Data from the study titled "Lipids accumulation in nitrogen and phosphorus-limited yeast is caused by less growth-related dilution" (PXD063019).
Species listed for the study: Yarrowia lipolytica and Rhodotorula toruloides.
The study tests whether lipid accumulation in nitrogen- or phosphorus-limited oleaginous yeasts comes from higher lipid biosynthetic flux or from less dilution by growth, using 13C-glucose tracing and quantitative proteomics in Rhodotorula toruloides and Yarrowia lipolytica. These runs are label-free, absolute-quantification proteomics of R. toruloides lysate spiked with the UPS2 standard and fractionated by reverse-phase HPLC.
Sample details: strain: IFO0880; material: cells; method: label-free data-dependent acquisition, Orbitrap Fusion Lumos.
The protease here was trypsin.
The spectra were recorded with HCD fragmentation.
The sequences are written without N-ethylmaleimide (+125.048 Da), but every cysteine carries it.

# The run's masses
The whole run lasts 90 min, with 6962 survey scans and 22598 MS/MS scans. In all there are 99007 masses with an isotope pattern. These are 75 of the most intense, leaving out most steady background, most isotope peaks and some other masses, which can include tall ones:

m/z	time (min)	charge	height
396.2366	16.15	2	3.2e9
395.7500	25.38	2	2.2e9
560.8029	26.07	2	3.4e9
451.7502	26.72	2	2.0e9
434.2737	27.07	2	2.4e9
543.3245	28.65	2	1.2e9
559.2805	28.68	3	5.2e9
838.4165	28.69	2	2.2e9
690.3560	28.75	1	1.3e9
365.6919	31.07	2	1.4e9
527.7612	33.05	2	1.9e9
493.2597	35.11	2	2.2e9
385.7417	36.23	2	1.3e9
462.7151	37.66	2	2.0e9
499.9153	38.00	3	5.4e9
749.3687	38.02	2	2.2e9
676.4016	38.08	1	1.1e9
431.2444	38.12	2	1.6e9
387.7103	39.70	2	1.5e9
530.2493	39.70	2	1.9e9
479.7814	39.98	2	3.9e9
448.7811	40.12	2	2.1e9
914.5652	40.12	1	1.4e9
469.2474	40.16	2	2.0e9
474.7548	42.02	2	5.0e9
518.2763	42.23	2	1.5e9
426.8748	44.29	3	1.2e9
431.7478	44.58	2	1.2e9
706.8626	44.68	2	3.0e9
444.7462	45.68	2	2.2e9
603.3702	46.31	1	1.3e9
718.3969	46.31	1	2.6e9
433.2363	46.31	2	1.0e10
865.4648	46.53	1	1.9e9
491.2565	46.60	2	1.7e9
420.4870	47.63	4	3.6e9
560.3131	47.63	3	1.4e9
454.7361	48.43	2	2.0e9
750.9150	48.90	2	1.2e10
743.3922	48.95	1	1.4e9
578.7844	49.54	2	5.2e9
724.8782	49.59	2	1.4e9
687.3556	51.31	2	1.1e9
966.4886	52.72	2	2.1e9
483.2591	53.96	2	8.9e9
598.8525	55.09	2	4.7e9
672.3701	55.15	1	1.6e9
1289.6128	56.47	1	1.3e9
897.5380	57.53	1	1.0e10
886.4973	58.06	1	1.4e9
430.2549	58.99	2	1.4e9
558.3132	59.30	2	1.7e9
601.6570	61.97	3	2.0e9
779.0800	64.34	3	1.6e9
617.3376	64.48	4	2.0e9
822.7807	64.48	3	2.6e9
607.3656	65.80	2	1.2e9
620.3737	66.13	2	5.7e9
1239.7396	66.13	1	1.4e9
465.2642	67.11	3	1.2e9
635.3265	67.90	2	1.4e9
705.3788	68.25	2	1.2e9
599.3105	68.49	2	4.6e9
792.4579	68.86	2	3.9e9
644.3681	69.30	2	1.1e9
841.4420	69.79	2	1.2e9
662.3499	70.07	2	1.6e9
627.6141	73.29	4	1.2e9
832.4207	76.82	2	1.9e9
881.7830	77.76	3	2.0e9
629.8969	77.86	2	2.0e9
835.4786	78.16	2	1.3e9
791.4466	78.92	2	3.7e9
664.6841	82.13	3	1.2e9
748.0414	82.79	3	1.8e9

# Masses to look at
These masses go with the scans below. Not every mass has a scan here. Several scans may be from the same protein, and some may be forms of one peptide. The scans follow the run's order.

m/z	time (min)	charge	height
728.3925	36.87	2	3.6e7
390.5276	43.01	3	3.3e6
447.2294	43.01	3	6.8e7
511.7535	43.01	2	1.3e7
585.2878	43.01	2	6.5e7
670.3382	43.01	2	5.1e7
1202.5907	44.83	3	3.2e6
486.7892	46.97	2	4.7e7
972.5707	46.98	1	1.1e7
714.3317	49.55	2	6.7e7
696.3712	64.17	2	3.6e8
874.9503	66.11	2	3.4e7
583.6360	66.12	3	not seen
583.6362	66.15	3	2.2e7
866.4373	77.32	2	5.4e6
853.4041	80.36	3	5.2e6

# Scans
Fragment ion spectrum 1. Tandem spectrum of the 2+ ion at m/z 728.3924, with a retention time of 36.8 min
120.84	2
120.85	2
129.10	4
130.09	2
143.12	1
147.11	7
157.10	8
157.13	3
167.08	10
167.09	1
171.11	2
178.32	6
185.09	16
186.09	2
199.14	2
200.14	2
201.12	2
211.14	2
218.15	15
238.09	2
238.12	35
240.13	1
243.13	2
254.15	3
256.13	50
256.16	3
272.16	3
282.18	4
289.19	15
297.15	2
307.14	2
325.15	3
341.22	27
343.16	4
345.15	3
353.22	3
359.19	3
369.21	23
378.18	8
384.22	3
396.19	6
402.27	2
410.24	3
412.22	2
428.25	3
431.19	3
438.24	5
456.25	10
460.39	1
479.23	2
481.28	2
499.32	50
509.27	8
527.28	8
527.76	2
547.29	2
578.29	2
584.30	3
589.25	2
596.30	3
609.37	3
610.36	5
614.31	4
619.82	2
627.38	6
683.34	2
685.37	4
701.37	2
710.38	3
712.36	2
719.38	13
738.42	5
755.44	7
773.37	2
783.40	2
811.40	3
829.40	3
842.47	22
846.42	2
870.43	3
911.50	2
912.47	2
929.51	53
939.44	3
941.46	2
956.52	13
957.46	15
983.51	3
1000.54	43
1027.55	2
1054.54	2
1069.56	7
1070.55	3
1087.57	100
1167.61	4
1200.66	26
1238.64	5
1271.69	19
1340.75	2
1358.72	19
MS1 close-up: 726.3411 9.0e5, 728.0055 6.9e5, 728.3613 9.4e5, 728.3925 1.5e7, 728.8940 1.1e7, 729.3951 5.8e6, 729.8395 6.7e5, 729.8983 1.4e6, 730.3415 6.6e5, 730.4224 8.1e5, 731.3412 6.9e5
Likeliest peptide: PSALSASSQQPLAAK - fairly confident; or PSALSASSQQPIAAK - doubtful
Marked peaks (best match):
  1087.57 y11
  929.51 y9
  256.13 b3
  499.32 y5
  1000.54 y10
  238.12 b3-H2O
  341.22 a4
  1200.66 y12
  369.21 b4
  842.47 y8
  1271.69 y13
  1358.72 y14
  185.09 b2
  957.46 b10
  289.19 y3
  218.15 y2
  719.38 precursor-H2O(2+)
  456.25 b5
  167.08 b2-H2O
  157.10 a2
  509.27 b6-H2O
  527.28 b6
  147.11 y1
  1069.56 y11-H2O
  755.44 y7
  627.38 y6
  438.24 b5-H2O
  1238.64 b13
  610.36 y6-NH3
  738.42 y7-NH3
  282.18 int. PLA
  614.31 b7
  129.10 y1-H2O
  272.16 y3-NH3
  431.19 int. SSQQ
  428.25 a5
  1070.55 y11-NH3
  596.30 b7-H2O
  353.22 int. PLAA
  410.24 int. QPLA
  983.51 y10-NH3
  359.19 int. SALS
  811.40 b9-H2O
  200.14 y2-H2O
  201.12 y2-NH3
  912.47 y9-NH3
  683.34 b8-H2O
  402.27 y4
  130.09 y1-NH3
  211.14 int. PL

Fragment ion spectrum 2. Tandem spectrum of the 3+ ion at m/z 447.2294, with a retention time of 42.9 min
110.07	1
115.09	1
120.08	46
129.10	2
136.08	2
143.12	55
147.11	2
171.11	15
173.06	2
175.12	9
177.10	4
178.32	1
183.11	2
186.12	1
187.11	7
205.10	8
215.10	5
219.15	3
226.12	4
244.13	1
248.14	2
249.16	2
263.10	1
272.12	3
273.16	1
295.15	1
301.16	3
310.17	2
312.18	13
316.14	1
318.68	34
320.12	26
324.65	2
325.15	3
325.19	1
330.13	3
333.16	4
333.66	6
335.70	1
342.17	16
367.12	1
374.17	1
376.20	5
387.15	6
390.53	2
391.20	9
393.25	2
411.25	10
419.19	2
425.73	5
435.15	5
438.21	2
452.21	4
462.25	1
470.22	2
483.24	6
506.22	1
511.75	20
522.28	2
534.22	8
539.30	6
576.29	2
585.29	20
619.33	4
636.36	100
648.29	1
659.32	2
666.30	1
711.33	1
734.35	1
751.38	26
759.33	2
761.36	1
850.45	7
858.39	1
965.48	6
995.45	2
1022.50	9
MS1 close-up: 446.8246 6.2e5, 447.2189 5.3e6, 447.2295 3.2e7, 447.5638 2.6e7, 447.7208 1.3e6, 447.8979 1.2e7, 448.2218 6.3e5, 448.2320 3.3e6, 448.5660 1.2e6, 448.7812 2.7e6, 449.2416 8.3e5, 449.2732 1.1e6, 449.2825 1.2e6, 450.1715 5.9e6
Likeliest peptide: AVFGDVDPQVHR - confident
Marked peaks:
  636.36 y5
  143.12 a2
  120.08 immonium F
  318.68 y5(2+)
  751.38 y6
  320.12 int. FGD
  511.75 y9(2+)
  585.29 y10(2+)
  171.11 b2
  312.18 y2
  411.25 y3
  175.12 y1
  1022.50 y9
  205.10 int. FG
  850.45 y7
  187.11 int. DV-CO
  539.30 y4
  483.24 y8(2+)
  387.15 int. GDVD
  965.48 y8
  215.10 int. DV
  376.20 y6(2+)
  425.73 y7(2+)
  226.12 int. PQ
  177.10 int. FG-CO
  619.33 y5-NH3
  272.12 int. GDV
  330.13 int. DVD
  390.53 y10(3+)
  522.28 y4-NH3
  419.19 int. VFGD
  173.06 int. GD
  576.29 y10-H2O(2+)
  310.17 y5-NH3(2+)
  295.15 y2-NH3
  325.19 int. PQV
  110.07 immonium H
  734.35 y6-NH3
  462.25 int. PQVH

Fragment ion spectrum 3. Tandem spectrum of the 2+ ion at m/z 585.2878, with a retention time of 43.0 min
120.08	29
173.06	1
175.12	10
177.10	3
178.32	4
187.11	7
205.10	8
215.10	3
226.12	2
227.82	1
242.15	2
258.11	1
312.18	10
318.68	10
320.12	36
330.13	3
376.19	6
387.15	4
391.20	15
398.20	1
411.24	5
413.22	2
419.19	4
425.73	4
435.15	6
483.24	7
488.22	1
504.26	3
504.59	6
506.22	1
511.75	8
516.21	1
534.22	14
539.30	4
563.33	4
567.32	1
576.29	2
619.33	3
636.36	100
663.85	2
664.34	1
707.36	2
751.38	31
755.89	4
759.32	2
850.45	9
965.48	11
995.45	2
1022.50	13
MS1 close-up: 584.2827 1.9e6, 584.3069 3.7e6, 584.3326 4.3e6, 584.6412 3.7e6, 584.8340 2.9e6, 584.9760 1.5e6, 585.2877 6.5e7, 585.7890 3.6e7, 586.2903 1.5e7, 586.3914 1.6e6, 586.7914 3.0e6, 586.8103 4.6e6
Compared with scan 2, this peptide measures about 170.11 Da lighter. The two peak together, so the shorter may have broken off the longer in the ion source. Shared peaks include that scan's y6, y6(2+), y7, y7(2+), y8, y8(2+), y9 and y9(2+).
Likeliest peptide: FGDVDPQVHR - confident
Marked peaks:
  636.36 y5
  320.12 b3
  751.38 y6
  120.08 immonium F
  391.20 a4
  534.22 b5
  1022.50 y9
  965.48 y8
  312.18 y2
  318.68 y5(2+)
  175.12 y1
  850.45 y7
  205.10 b2
  511.75 y9(2+)
  187.11 int. DV-CO
  483.24 y8(2+)
  376.19 y6(2+)
  411.24 y3
  387.15 int. GDVD
  419.19 b4
  425.73 y7(2+)
  539.30 y4
  215.10 int. DV
  619.33 y5-NH3
  177.10 a2
  330.13 int. DVD
  995.45 b9
  226.12 int. PQ
  759.32 b7
  506.22 a5
  516.21 b5-H2O
  173.06 int. GD

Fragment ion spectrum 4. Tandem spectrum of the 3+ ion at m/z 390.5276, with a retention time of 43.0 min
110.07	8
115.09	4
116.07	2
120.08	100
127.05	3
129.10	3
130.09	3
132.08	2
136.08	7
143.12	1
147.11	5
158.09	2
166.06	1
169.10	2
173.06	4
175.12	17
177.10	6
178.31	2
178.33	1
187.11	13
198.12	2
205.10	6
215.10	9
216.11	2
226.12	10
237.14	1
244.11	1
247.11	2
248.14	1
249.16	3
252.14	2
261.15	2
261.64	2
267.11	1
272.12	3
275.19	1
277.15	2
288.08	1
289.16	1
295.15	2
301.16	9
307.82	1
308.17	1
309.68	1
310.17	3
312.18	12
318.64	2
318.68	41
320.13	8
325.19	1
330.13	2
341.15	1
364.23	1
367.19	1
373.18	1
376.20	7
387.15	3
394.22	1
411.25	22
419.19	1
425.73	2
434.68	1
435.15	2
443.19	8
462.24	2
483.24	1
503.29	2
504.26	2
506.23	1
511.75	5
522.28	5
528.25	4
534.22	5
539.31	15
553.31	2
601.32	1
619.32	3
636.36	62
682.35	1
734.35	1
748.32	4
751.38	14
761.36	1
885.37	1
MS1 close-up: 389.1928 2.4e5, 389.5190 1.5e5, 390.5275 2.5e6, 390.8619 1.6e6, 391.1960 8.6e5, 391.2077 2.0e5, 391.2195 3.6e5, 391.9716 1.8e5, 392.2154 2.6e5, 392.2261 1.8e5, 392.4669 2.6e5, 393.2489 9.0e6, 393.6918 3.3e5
The same neutral mass as scan 3, in a different charge state and at about the same time. The peaks in common include scan 3's y4, y5, y5(2+), y6, y6(2+), y7(2+), y8(2+) and y9(2+).
Likeliest peptide: FGDVDPQVHR - confident
Marked peaks:
  120.08 immonium F
  636.36 y5
  318.68 y5(2+)
  411.25 y3
  175.12 y1
  539.31 y4
  751.38 y6
  187.11 int. DV-CO
  312.18 y2
  226.12 int. PQ
  215.10 int. DV
  320.13 b3
  110.07 immonium H
  376.20 y6(2+)
  177.10 a2
  205.10 b2
  511.75 y9(2+)
  522.28 y4-NH3
  534.22 b5
  173.06 int. GD
  272.12 int. GDV
  310.17 y5-NH3(2+)
  387.15 int. GDVD
  261.64 y4-NH3(2+)
  330.13 int. DVD
  158.09 y1-NH3
  295.15 y2-NH3
  198.12 int. PQ-CO
  425.73 y7(2+)
  462.24 int. PQVH
  325.19 int. PQV
  237.14 int. VH
  341.15 int. DPQ
  419.19 b4
  483.24 y8(2+)
  734.35 y6-NH3
  367.19 y6-H2O(2+)
  394.22 y3-NH3
  506.23 a5

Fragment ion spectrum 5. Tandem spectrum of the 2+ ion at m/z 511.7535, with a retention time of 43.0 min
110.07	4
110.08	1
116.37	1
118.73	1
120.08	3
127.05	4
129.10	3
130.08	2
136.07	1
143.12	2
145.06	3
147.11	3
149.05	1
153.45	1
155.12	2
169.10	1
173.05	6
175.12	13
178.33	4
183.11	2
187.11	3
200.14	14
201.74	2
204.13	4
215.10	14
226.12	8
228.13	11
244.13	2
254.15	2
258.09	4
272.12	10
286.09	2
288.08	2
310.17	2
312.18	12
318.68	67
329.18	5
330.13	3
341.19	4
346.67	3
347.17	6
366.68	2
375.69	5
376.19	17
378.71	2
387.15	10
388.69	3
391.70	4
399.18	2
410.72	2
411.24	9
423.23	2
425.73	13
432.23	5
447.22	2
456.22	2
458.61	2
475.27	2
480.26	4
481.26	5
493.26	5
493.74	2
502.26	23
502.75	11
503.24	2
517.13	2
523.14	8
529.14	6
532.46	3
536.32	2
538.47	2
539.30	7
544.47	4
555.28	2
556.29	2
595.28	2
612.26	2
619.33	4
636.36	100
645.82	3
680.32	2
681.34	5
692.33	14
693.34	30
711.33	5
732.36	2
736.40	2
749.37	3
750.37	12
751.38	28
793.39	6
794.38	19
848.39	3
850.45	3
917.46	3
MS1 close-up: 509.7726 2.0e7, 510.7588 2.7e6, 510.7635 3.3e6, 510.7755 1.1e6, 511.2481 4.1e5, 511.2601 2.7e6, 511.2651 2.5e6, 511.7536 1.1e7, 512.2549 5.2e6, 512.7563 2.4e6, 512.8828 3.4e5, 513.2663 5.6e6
Against scan 4, this peptide measures about 147.07 Da lighter. The two peak together, so the shorter may have broken off the longer in the ion source. The peaks in common include that scan's y2, y3, y4, y5, y5(2+), y6, y6(2+) and y7(2+). Moved by the same mass: scan 4's b3 to 173.05 (b2 here), b4 to 272.12 (b3 here), b5 to 387.15 (b4 here).
Likeliest peptide: GDVDPQVHR - confident
Marked peaks:
  636.36 y5
  318.68 y5(2+)
  751.38 y6
  376.19 y6(2+)
  215.10 int. DV
  200.14 int. QV-CO
  175.12 y1
  425.73 y7(2+)
  312.18 y2
  502.75 precursor-H2O(2+)
  228.13 int. QV
  387.15 b4
  272.12 b3
  411.24 y3
  226.12 int. PQ
  539.30 y4
  173.05 b2
  711.33 b7
  110.07 immonium H
  619.33 y5-NH3
  145.06 a2
  850.45 y7
  848.39 b8
  187.11 int. DV-CO
  330.13 int. DVD
  244.13 a3
  310.17 y5-NH3(2+)
  503.24 precursor-NH3(2+)
  612.26 b6

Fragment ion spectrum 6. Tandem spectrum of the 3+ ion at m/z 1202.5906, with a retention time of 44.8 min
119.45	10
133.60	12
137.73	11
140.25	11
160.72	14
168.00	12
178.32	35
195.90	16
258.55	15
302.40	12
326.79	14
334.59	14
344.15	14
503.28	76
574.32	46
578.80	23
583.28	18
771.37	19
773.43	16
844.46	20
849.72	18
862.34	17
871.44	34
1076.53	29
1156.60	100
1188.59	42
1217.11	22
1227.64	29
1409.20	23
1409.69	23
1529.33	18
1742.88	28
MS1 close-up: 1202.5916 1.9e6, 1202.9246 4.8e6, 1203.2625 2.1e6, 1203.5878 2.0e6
Likeliest peptide: no peptide assigned

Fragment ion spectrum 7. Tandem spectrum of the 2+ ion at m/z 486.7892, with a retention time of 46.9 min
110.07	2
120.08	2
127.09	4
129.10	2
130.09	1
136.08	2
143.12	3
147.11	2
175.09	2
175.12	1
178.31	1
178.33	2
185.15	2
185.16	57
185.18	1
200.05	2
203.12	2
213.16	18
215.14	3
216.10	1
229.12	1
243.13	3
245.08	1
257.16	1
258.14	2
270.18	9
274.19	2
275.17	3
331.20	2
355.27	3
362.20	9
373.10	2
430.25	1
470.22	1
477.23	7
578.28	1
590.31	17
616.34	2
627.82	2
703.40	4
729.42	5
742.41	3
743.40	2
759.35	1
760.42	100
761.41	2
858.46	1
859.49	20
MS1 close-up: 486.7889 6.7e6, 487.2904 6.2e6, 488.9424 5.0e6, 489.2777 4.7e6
Likeliest peptide: IVGILDSQK - confident
Marked peaks:
  760.42 y7
  185.16 a2
  859.49 y8
  213.16 b2
  590.31 y5
  270.18 b3
  362.20 y3
  477.23 y4
  703.40 y6
  275.17 y2
  742.41 y7-H2O
  129.10 y1-H2O
  147.11 y1
  258.14 y2-NH3
  743.40 y7-NH3
  216.10 int. SQ
  430.25 y8(2+)
  257.16 y2-H2O
  130.09 y1-NH3
  229.12 int. LD

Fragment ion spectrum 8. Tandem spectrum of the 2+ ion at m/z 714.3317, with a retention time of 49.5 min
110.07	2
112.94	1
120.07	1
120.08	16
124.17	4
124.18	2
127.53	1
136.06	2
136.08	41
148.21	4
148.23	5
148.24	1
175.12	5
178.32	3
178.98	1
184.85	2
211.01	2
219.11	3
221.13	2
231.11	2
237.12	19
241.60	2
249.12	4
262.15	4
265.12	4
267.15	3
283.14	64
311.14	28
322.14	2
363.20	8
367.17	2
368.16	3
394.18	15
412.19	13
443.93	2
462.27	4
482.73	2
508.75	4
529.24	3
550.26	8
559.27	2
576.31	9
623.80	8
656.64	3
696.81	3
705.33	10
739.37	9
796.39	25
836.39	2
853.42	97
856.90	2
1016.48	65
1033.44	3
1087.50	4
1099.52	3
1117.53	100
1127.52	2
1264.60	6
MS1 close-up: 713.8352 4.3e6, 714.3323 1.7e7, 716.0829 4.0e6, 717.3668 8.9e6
Likeliest peptide: YFTYGGYNVTSR - confident
Marked peaks:
  1117.53 y10
  853.42 y8
  1016.48 y9
  283.14 a2
  136.08 immonium Y
  311.14 b2
  796.39 y7
  237.12 int. TY-CO
  120.08 immonium F
  394.18 b3-H2O
  412.19 b3
  705.33 precursor-H2O(2+)
  739.37 y6
  576.31 y5
  363.20 y3
  550.26 y10-H2O(2+)
  623.80 y11-H2O(2+)
  1264.60 y11
  175.12 y1
  262.15 y2
  265.12 int. TY
  249.12 int. FT
  462.27 y4
  508.75 y9(2+)
  1099.52 y10-H2O
  231.11 int. FT-H2O
  221.13 int. FT-CO
  559.27 y10(2+)
  836.39 y8-NH3

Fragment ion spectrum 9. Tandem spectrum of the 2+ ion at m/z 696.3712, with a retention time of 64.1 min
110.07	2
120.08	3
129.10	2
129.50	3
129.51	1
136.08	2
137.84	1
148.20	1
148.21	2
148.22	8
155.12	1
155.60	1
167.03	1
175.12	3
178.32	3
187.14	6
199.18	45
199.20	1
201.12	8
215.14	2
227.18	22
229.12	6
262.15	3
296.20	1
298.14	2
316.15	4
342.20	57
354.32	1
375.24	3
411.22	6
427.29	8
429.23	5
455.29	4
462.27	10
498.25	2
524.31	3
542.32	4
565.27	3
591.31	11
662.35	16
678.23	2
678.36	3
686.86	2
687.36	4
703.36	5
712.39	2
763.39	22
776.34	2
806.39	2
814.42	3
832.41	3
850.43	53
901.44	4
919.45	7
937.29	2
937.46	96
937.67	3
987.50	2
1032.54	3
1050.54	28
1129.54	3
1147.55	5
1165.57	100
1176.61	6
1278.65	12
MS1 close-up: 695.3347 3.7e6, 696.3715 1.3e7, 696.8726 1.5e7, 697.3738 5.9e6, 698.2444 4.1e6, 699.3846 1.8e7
Likeliest peptide: ILDLSSTAESLSR - confident
Marked peaks:
  1165.57 y11
  937.46 y9
  342.20 b3
  850.43 y8
  199.18 a2
  1050.54 y10
  227.18 b2
  763.39 y7
  662.35 y6
  1278.65 y12
  591.31 y5
  462.27 y4
  201.12 int. LS
  427.29 a4
  919.45 y9-H2O
  229.12 int. LD
  429.23 int. LDLS
  1147.55 y11-H2O
  687.36 precursor-H2O(2+)
  316.15 int. DLS
  455.29 b4
  542.32 b5
  262.15 y2
  1032.54 y10-H2O
  524.31 b5-H2O
  175.12 y1
  375.24 y3
  298.14 int. DLS-H2O
  712.39 b7-H2O

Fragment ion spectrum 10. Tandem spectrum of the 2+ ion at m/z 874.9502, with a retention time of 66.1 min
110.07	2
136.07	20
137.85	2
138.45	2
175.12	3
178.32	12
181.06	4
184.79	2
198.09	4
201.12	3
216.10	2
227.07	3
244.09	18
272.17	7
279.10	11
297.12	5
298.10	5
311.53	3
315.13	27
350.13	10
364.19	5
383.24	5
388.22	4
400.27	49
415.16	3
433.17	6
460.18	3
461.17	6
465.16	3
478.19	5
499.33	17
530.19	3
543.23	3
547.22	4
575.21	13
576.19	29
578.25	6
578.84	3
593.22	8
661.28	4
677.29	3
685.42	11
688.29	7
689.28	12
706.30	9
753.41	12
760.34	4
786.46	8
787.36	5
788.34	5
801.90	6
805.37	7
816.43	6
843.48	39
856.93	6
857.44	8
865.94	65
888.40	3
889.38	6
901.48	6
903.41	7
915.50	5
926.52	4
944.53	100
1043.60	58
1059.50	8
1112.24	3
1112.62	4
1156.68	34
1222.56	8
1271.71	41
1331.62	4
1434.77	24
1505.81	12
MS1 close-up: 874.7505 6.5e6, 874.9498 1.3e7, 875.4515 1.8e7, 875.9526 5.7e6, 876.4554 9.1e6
Likeliest peptide: QDAYDLVTGTWVPRK - confident
Marked peaks:
  944.53 y8
  865.94 precursor-H2O(2+)
  1043.60 y9
  400.27 y3
  1271.71 y11
  843.48 y7
  1156.68 y10
  576.19 b5-NH3
  315.13 b3
  1434.77 y12
  136.07 immonium Y
  244.09 b2
  499.33 y4
  575.21 b5-H2O
  1505.81 y13
  753.41 y13(2+)
  689.28 b6-NH3
  279.10 int. YD
  685.42 y5
  350.13 int. DAY
  706.30 b6
  593.22 b5
  786.46 y6
  688.29 b6-H2O
  805.37 b7
  461.17 b4-NH3
  801.90 b14(2+)
  787.36 b7-H2O
  478.19 b4
  298.10 b3-NH3
  297.12 b3-H2O
  383.24 y3-NH3
  788.34 b7-NH3
  1331.62 b12-H2O
  926.52 y8-H2O
  465.16 int. DAYD
  578.84 y10(2+)
  201.12 int. VT
  888.40 b8-H2O
  227.07 b2-NH3
  460.18 b4-H2O
  216.10 a2

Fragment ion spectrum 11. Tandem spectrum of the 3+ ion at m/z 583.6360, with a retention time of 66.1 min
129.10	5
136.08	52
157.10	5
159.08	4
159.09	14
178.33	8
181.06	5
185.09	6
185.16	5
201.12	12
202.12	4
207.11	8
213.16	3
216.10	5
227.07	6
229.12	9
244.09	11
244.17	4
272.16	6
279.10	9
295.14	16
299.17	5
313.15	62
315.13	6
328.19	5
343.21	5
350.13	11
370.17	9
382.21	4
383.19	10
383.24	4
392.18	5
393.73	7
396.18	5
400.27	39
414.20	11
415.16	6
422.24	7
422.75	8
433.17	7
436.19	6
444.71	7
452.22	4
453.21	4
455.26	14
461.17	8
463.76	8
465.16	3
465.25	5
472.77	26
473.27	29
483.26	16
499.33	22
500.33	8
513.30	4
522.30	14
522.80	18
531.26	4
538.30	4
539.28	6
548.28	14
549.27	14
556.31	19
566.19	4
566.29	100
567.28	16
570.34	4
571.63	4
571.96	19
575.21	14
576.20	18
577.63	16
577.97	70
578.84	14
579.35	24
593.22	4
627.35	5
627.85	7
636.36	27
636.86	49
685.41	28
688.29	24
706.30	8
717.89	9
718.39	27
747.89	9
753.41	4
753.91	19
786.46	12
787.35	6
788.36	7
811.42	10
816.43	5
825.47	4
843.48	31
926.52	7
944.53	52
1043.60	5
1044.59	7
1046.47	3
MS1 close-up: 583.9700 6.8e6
Same neutral mass as scan 10, in a different charge state and at about the same time. The peaks in common include that scan's y4, y5, y6, y7, y8, y9, y10(2+) and y13(2+).
Likeliest peptide: QDAYDLVTGTWVPRK - confident
Marked peaks:
  136.08 immonium Y
  944.53 y8
  400.27 y3
  843.48 y7
  473.27 y8(2+) iso1
  685.41 y5
  636.36 y11(2+)
  472.77 y8(2+)
  688.29 b6-H2O
  499.33 y4
  522.80 y9(2+) iso1
  576.20 b5-NH3
  577.63 precursor-H2O(3+)
  522.30 y9(2+)
  575.21 b5-H2O
  578.84 y10(2+)
  159.09 immonium W
  786.46 y6
  201.12 int. VT
  244.09 b2
  350.13 int. DAY
  717.89 y12(2+)
  229.12 int. DL
  279.10 int. YD
  706.30 b6
  461.17 b4-NH3
  463.76 y8-H2O(2+)
  422.24 y7(2+)
  627.85 y11-H2O(2+) iso1
  393.73 y6(2+)
  926.52 y8-H2O
  1044.59 y9 iso1
  227.07 b2-NH3
  315.13 b3
  216.10 a2
  1043.60 y9
  392.18 int. YDL
  343.21 y5(2+)
  328.19 int. DLV
  627.35 y11-H2O(2+)
  185.16 int. LV-CO
  129.10 y1-H2O
  513.30 y9-H2O(2+)
  753.41 y13(2+)
  825.47 y7-H2O
  159.08 int. TG
  383.24 y3-NH3
  593.22 b5
  465.16 int. DAYD
  213.16 int. LV

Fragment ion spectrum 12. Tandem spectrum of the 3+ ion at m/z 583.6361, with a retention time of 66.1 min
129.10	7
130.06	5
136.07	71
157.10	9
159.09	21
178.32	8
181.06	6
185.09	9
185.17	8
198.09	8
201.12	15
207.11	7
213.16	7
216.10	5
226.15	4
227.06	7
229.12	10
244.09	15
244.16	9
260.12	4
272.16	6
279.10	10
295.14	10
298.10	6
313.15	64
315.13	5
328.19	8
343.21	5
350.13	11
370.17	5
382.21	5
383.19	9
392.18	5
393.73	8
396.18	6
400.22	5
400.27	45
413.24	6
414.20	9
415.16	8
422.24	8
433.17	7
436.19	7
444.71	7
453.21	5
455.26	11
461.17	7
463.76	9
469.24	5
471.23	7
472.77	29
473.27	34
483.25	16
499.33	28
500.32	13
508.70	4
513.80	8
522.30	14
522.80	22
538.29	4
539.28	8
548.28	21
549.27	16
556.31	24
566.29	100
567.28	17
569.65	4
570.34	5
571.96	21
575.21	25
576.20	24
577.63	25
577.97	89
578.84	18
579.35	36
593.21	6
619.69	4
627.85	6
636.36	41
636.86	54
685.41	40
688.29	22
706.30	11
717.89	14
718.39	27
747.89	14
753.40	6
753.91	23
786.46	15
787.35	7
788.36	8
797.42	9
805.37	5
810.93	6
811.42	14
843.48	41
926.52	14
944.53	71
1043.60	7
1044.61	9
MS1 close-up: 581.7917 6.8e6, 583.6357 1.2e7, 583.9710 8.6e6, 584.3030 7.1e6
Same precursor as scan 11 and at about the same time. Shared peaks include scan 11's y8, y8(2+), y9, y9(2+), y10(2+), y11(2+), y12(2+) and y13(2+).
Likeliest peptide: QDAYDLVTGTWVPRK - confident
Marked peaks:
  577.97 precursor-NH3(3+)
  136.07 immonium Y
  944.53 y8
  636.86 y11(2+) iso1
  400.27 y3
  636.36 y11(2+)
  843.48 y7
  685.41 y5
  473.27 y8(2+) iso1
  472.77 y8(2+)
  499.33 y4
  577.63 precursor-H2O(3+)
  575.21 b5-H2O
  576.20 b5-NH3
  688.29 b6-H2O
  159.09 immonium W
  578.84 y10(2+)
  786.46 y6
  201.12 int. VT
  244.09 b2
  522.30 y9(2+)
  926.52 y8-H2O
  717.89 y12(2+)
  350.13 int. DAY
  706.30 b6
  279.10 int. YD
  229.12 int. DL
  463.76 y8-H2O(2+)
  1044.61 y9 iso1
  328.19 int. DLV
  393.73 y6(2+)
  422.24 y7(2+)
  513.80 y9-NH3(2+)
  185.17 int. LV-CO
  227.06 b2-NH3
  461.17 b4-NH3
  213.16 int. LV
  129.10 y1-H2O
  1043.60 y9
  627.85 y11-NH3(2+)
  753.40 y13(2+)
  593.21 b5
  298.10 b3-NH3
  810.93 y14(2+)
  413.24 y7-H2O(2+)
  216.10 a2
  805.37 b7
  343.21 y5(2+)
  315.13 b3
  260.12 int. TGT

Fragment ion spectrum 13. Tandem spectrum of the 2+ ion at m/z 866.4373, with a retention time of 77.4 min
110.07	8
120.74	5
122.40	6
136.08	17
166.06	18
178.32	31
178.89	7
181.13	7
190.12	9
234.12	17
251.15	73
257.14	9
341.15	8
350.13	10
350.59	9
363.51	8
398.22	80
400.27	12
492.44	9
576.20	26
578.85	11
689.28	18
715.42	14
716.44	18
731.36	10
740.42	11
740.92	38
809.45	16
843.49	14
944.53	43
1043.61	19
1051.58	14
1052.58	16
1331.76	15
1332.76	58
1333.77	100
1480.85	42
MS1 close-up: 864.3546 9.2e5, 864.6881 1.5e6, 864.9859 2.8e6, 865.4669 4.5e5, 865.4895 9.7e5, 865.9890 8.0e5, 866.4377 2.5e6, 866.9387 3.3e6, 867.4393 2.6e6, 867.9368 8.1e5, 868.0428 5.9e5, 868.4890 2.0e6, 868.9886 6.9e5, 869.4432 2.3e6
Relative to scan 10, this peptide measures about 17.03 Da lighter. Shared peaks include scan 10's y3, y7, y8, y9 and y10(2+). Moved by the same mass: scan 10's b5 to 576.20, b6 to 689.28.
Likeliest peptide: (-17.03)-QDAYDLVTGTWVPRK - fairly confident
Marked peaks:
  944.53 y8
  576.20 b5
  1043.61 y9
  689.28 b6
  136.08 immonium Y
  843.49 y7
  400.27 y3
  578.85 y10(2+)

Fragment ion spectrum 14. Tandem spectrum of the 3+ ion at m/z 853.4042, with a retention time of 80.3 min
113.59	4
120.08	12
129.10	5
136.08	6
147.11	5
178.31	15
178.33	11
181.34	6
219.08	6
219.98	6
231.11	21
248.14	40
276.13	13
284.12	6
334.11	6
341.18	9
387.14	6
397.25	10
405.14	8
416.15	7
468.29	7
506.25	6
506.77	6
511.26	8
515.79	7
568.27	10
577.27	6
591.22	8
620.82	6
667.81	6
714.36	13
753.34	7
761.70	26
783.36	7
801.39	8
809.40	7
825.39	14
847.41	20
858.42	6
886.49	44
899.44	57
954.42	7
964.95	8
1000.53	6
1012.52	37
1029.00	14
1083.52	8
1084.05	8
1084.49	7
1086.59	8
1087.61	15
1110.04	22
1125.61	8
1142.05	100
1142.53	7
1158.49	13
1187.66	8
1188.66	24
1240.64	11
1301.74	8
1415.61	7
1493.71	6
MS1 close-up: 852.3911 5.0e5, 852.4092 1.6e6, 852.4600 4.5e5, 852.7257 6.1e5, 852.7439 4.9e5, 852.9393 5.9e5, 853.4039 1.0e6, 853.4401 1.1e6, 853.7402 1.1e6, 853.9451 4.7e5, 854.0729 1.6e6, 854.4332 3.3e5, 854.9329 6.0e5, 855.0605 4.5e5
Likeliest peptide: QFPEGANVEQAM(+15.99)DILGQMDAHIK - confident
Marked peaks:
  1142.05 y21(2+)
  899.44 y8
  248.14 a2
  1012.52 y9
  761.70 y21(3+)
  1110.04 y21-CH4SO(2+)
  847.41 precursor-H2O(3+)
  1029.00 y19(2+)
  825.39 b8-H2O
  276.13 b2
  714.36 y6
  120.08 immonium F
  1240.64 y11
  397.25 y3
  1125.61 y10
  964.95 y17(2+)
  1084.49 y20-H2O(2+)
  468.29 y4
  1415.61 b13-H2O
  954.42 b9-H2O
  506.77 y9(2+)
  284.12 int. PEG
  620.82 y11(2+)
  219.08 int. AM(+15.99)
  334.11 int. AM(+15.99)D
  858.42 y15(2+)
  147.11 y1
  129.10 y1-H2O

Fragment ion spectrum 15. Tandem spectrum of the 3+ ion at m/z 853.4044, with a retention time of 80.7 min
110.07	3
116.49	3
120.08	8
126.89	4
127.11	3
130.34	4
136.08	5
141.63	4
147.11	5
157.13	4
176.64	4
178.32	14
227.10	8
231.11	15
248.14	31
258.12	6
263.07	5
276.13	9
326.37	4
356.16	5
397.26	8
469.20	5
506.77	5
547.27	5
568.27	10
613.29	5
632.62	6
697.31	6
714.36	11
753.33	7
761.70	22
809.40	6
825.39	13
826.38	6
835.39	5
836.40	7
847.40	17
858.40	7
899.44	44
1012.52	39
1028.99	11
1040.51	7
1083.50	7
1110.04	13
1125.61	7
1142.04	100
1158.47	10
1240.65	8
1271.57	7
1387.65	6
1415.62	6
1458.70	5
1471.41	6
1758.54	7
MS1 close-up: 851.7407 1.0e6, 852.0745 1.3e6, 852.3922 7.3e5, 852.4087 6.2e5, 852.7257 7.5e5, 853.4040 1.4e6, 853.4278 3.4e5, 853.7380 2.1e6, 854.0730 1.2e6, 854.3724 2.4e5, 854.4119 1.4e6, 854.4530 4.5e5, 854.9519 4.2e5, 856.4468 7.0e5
Same precursor as scan 14 and at about the same time. Recurring here: that scan's y9, y9(2+), y10, y11, y15(2+), y19(2+), y21(2+) and y21(3+).
Likeliest peptide: QFPEGANVEQAM(+15.99)DILGQMDAHIK - confident
Marked peaks:
  1142.04 y21(2+)
  899.44 y8
  1012.52 y9
  248.14 a2
  761.70 y21(3+)
  847.40 precursor-H2O(3+)
  825.39 b8-H2O
  1110.04 y21-CH4SO(2+)
  1028.99 y19(2+)
  714.36 y6
  568.27 int. PEGANV
  276.13 b2
  120.08 immonium F
  227.10 int. PE
  397.26 y3
  1240.65 y11
  858.40 y15(2+)
  1125.61 y10
  258.12 b2-H2O
  826.38 b8-NH3
  1387.65 y12
  1458.70 y13
  469.20 int. PEGAN
  506.77 y9(2+)
  147.11 y1
  263.07 int. M(+15.99)D
  356.16 b3-NH3
  110.07 immonium H

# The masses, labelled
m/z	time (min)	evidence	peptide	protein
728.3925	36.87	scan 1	PSALSASSQQPLAAK	RHTO0S04e09208g1_1 (A0A061ARI3)
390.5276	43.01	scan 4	FGDVDPQVHR	Acyl-CoA N-acyltransferase (A0A0K3CAZ7)
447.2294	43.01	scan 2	AVFGDVDPQVHR	Acyl-CoA N-acyltransferase (A0A0K3CAZ7)
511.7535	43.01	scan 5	GDVDPQVHR	Acyl-CoA N-acyltransferase (A0A0K3CAZ7)
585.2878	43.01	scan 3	FGDVDPQVHR	Acyl-CoA N-acyltransferase (A0A0K3CAZ7)
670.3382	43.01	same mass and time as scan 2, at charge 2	AVFGDVDPQVHR	Acyl-CoA N-acyltransferase (A0A0K3CAZ7)
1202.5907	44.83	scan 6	unknown	-
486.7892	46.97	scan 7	IVGILDSQK	RHTO0S04e09208g1_1 (A0A061ARI3)
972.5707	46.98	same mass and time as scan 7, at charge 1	IVGILDSQK	RHTO0S04e09208g1_1 (A0A061ARI3)
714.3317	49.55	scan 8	YFTYGGYNVTSR	BY PROTMAP: gi|472580420|gb|EMS18224.1| inositol/phosphatidylinositol phosphatase [Rhodosporidium toruloides NP11] gi|647403672|emb|CDR49756.1| RHTO0S32e00188g1_1 [Rhodosporidium toruloides] (A0A0K3CND0)
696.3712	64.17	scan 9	ILDLSSTAESLSR	BY PROTMAP: gi|472580420|gb|EMS18224.1| inositol/phosphatidylinositol phosphatase [Rhodosporidium toruloides NP11] gi|647403672|emb|CDR49756.1| RHTO0S32e00188g1_1 [Rhodosporidium toruloides] (A0A0K3CND0)
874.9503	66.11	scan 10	QDAYDLVTGTWVPRK	BY PROTMAP: gi|472580420|gb|EMS18224.1| inositol/phosphatidylinositol phosphatase [Rhodosporidium toruloides NP11] gi|647403672|emb|CDR49756.1| RHTO0S32e00188g1_1 [Rhodosporidium toruloides] (A0A0K3CND0)
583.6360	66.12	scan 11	QDAYDLVTGTWVPRK	BY PROTMAP: gi|472580420|gb|EMS18224.1| inositol/phosphatidylinositol phosphatase [Rhodosporidium toruloides NP11] gi|647403672|emb|CDR49756.1| RHTO0S32e00188g1_1 [Rhodosporidium toruloides] (A0A0K3CND0)
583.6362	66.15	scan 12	QDAYDLVTGTWVPRK	BY PROTMAP: gi|472580420|gb|EMS18224.1| inositol/phosphatidylinositol phosphatase [Rhodosporidium toruloides NP11] gi|647403672|emb|CDR49756.1| RHTO0S32e00188g1_1 [Rhodosporidium toruloides] (A0A0K3CND0)
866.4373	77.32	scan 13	(-17.03)-QDAYDLVTGTWVPRK	BY PROTMAP: gi|472580420|gb|EMS18224.1| inositol/phosphatidylinositol phosphatase [Rhodosporidium toruloides NP11] gi|647403672|emb|CDR49756.1| RHTO0S32e00188g1_1 [Rhodosporidium toruloides] (A0A0K3CND0)
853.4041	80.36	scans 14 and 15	QFPEGANVEQAM(+15.99)DILGQMDAHIK	Acyl-CoA N-acyltransferase (A0A0K3CAZ7)

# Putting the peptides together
- Scans 1 and 7: 2 peptides of RHTO0S04e09208g1_1 (RHTO0S_04e09208g, A0A061ARI3). These scans cover residues 116-130 and 196-204 of its 262 residues.
- Scans 2, 3, 4, 5, 14 and 15: 4 peptides of Acyl-CoA N-acyltransferase (FGENESH: predicted gene_3.32, A0A0K3CAZ7). These scans cover residues 31-42 and 294-316 of its 402 residues.
- Scans 8, 9, 10, 11, 12 and 13: 3 peptides of BY PROTMAP: gi|472580420|gb|EMS18224.1| inositol/phosphatidylinositol phosphatase [Rhodosporidium toruloides NP11] gi|647403672|emb|CDR49756.1| RHTO0S32e00188g1_1 [Rhodosporidium toruloides] (FGENESH: predicted gene_16.26, A0A0K3CND0). These scans cover residues 129-140, 294-306 and 510-524 of its 658 residues.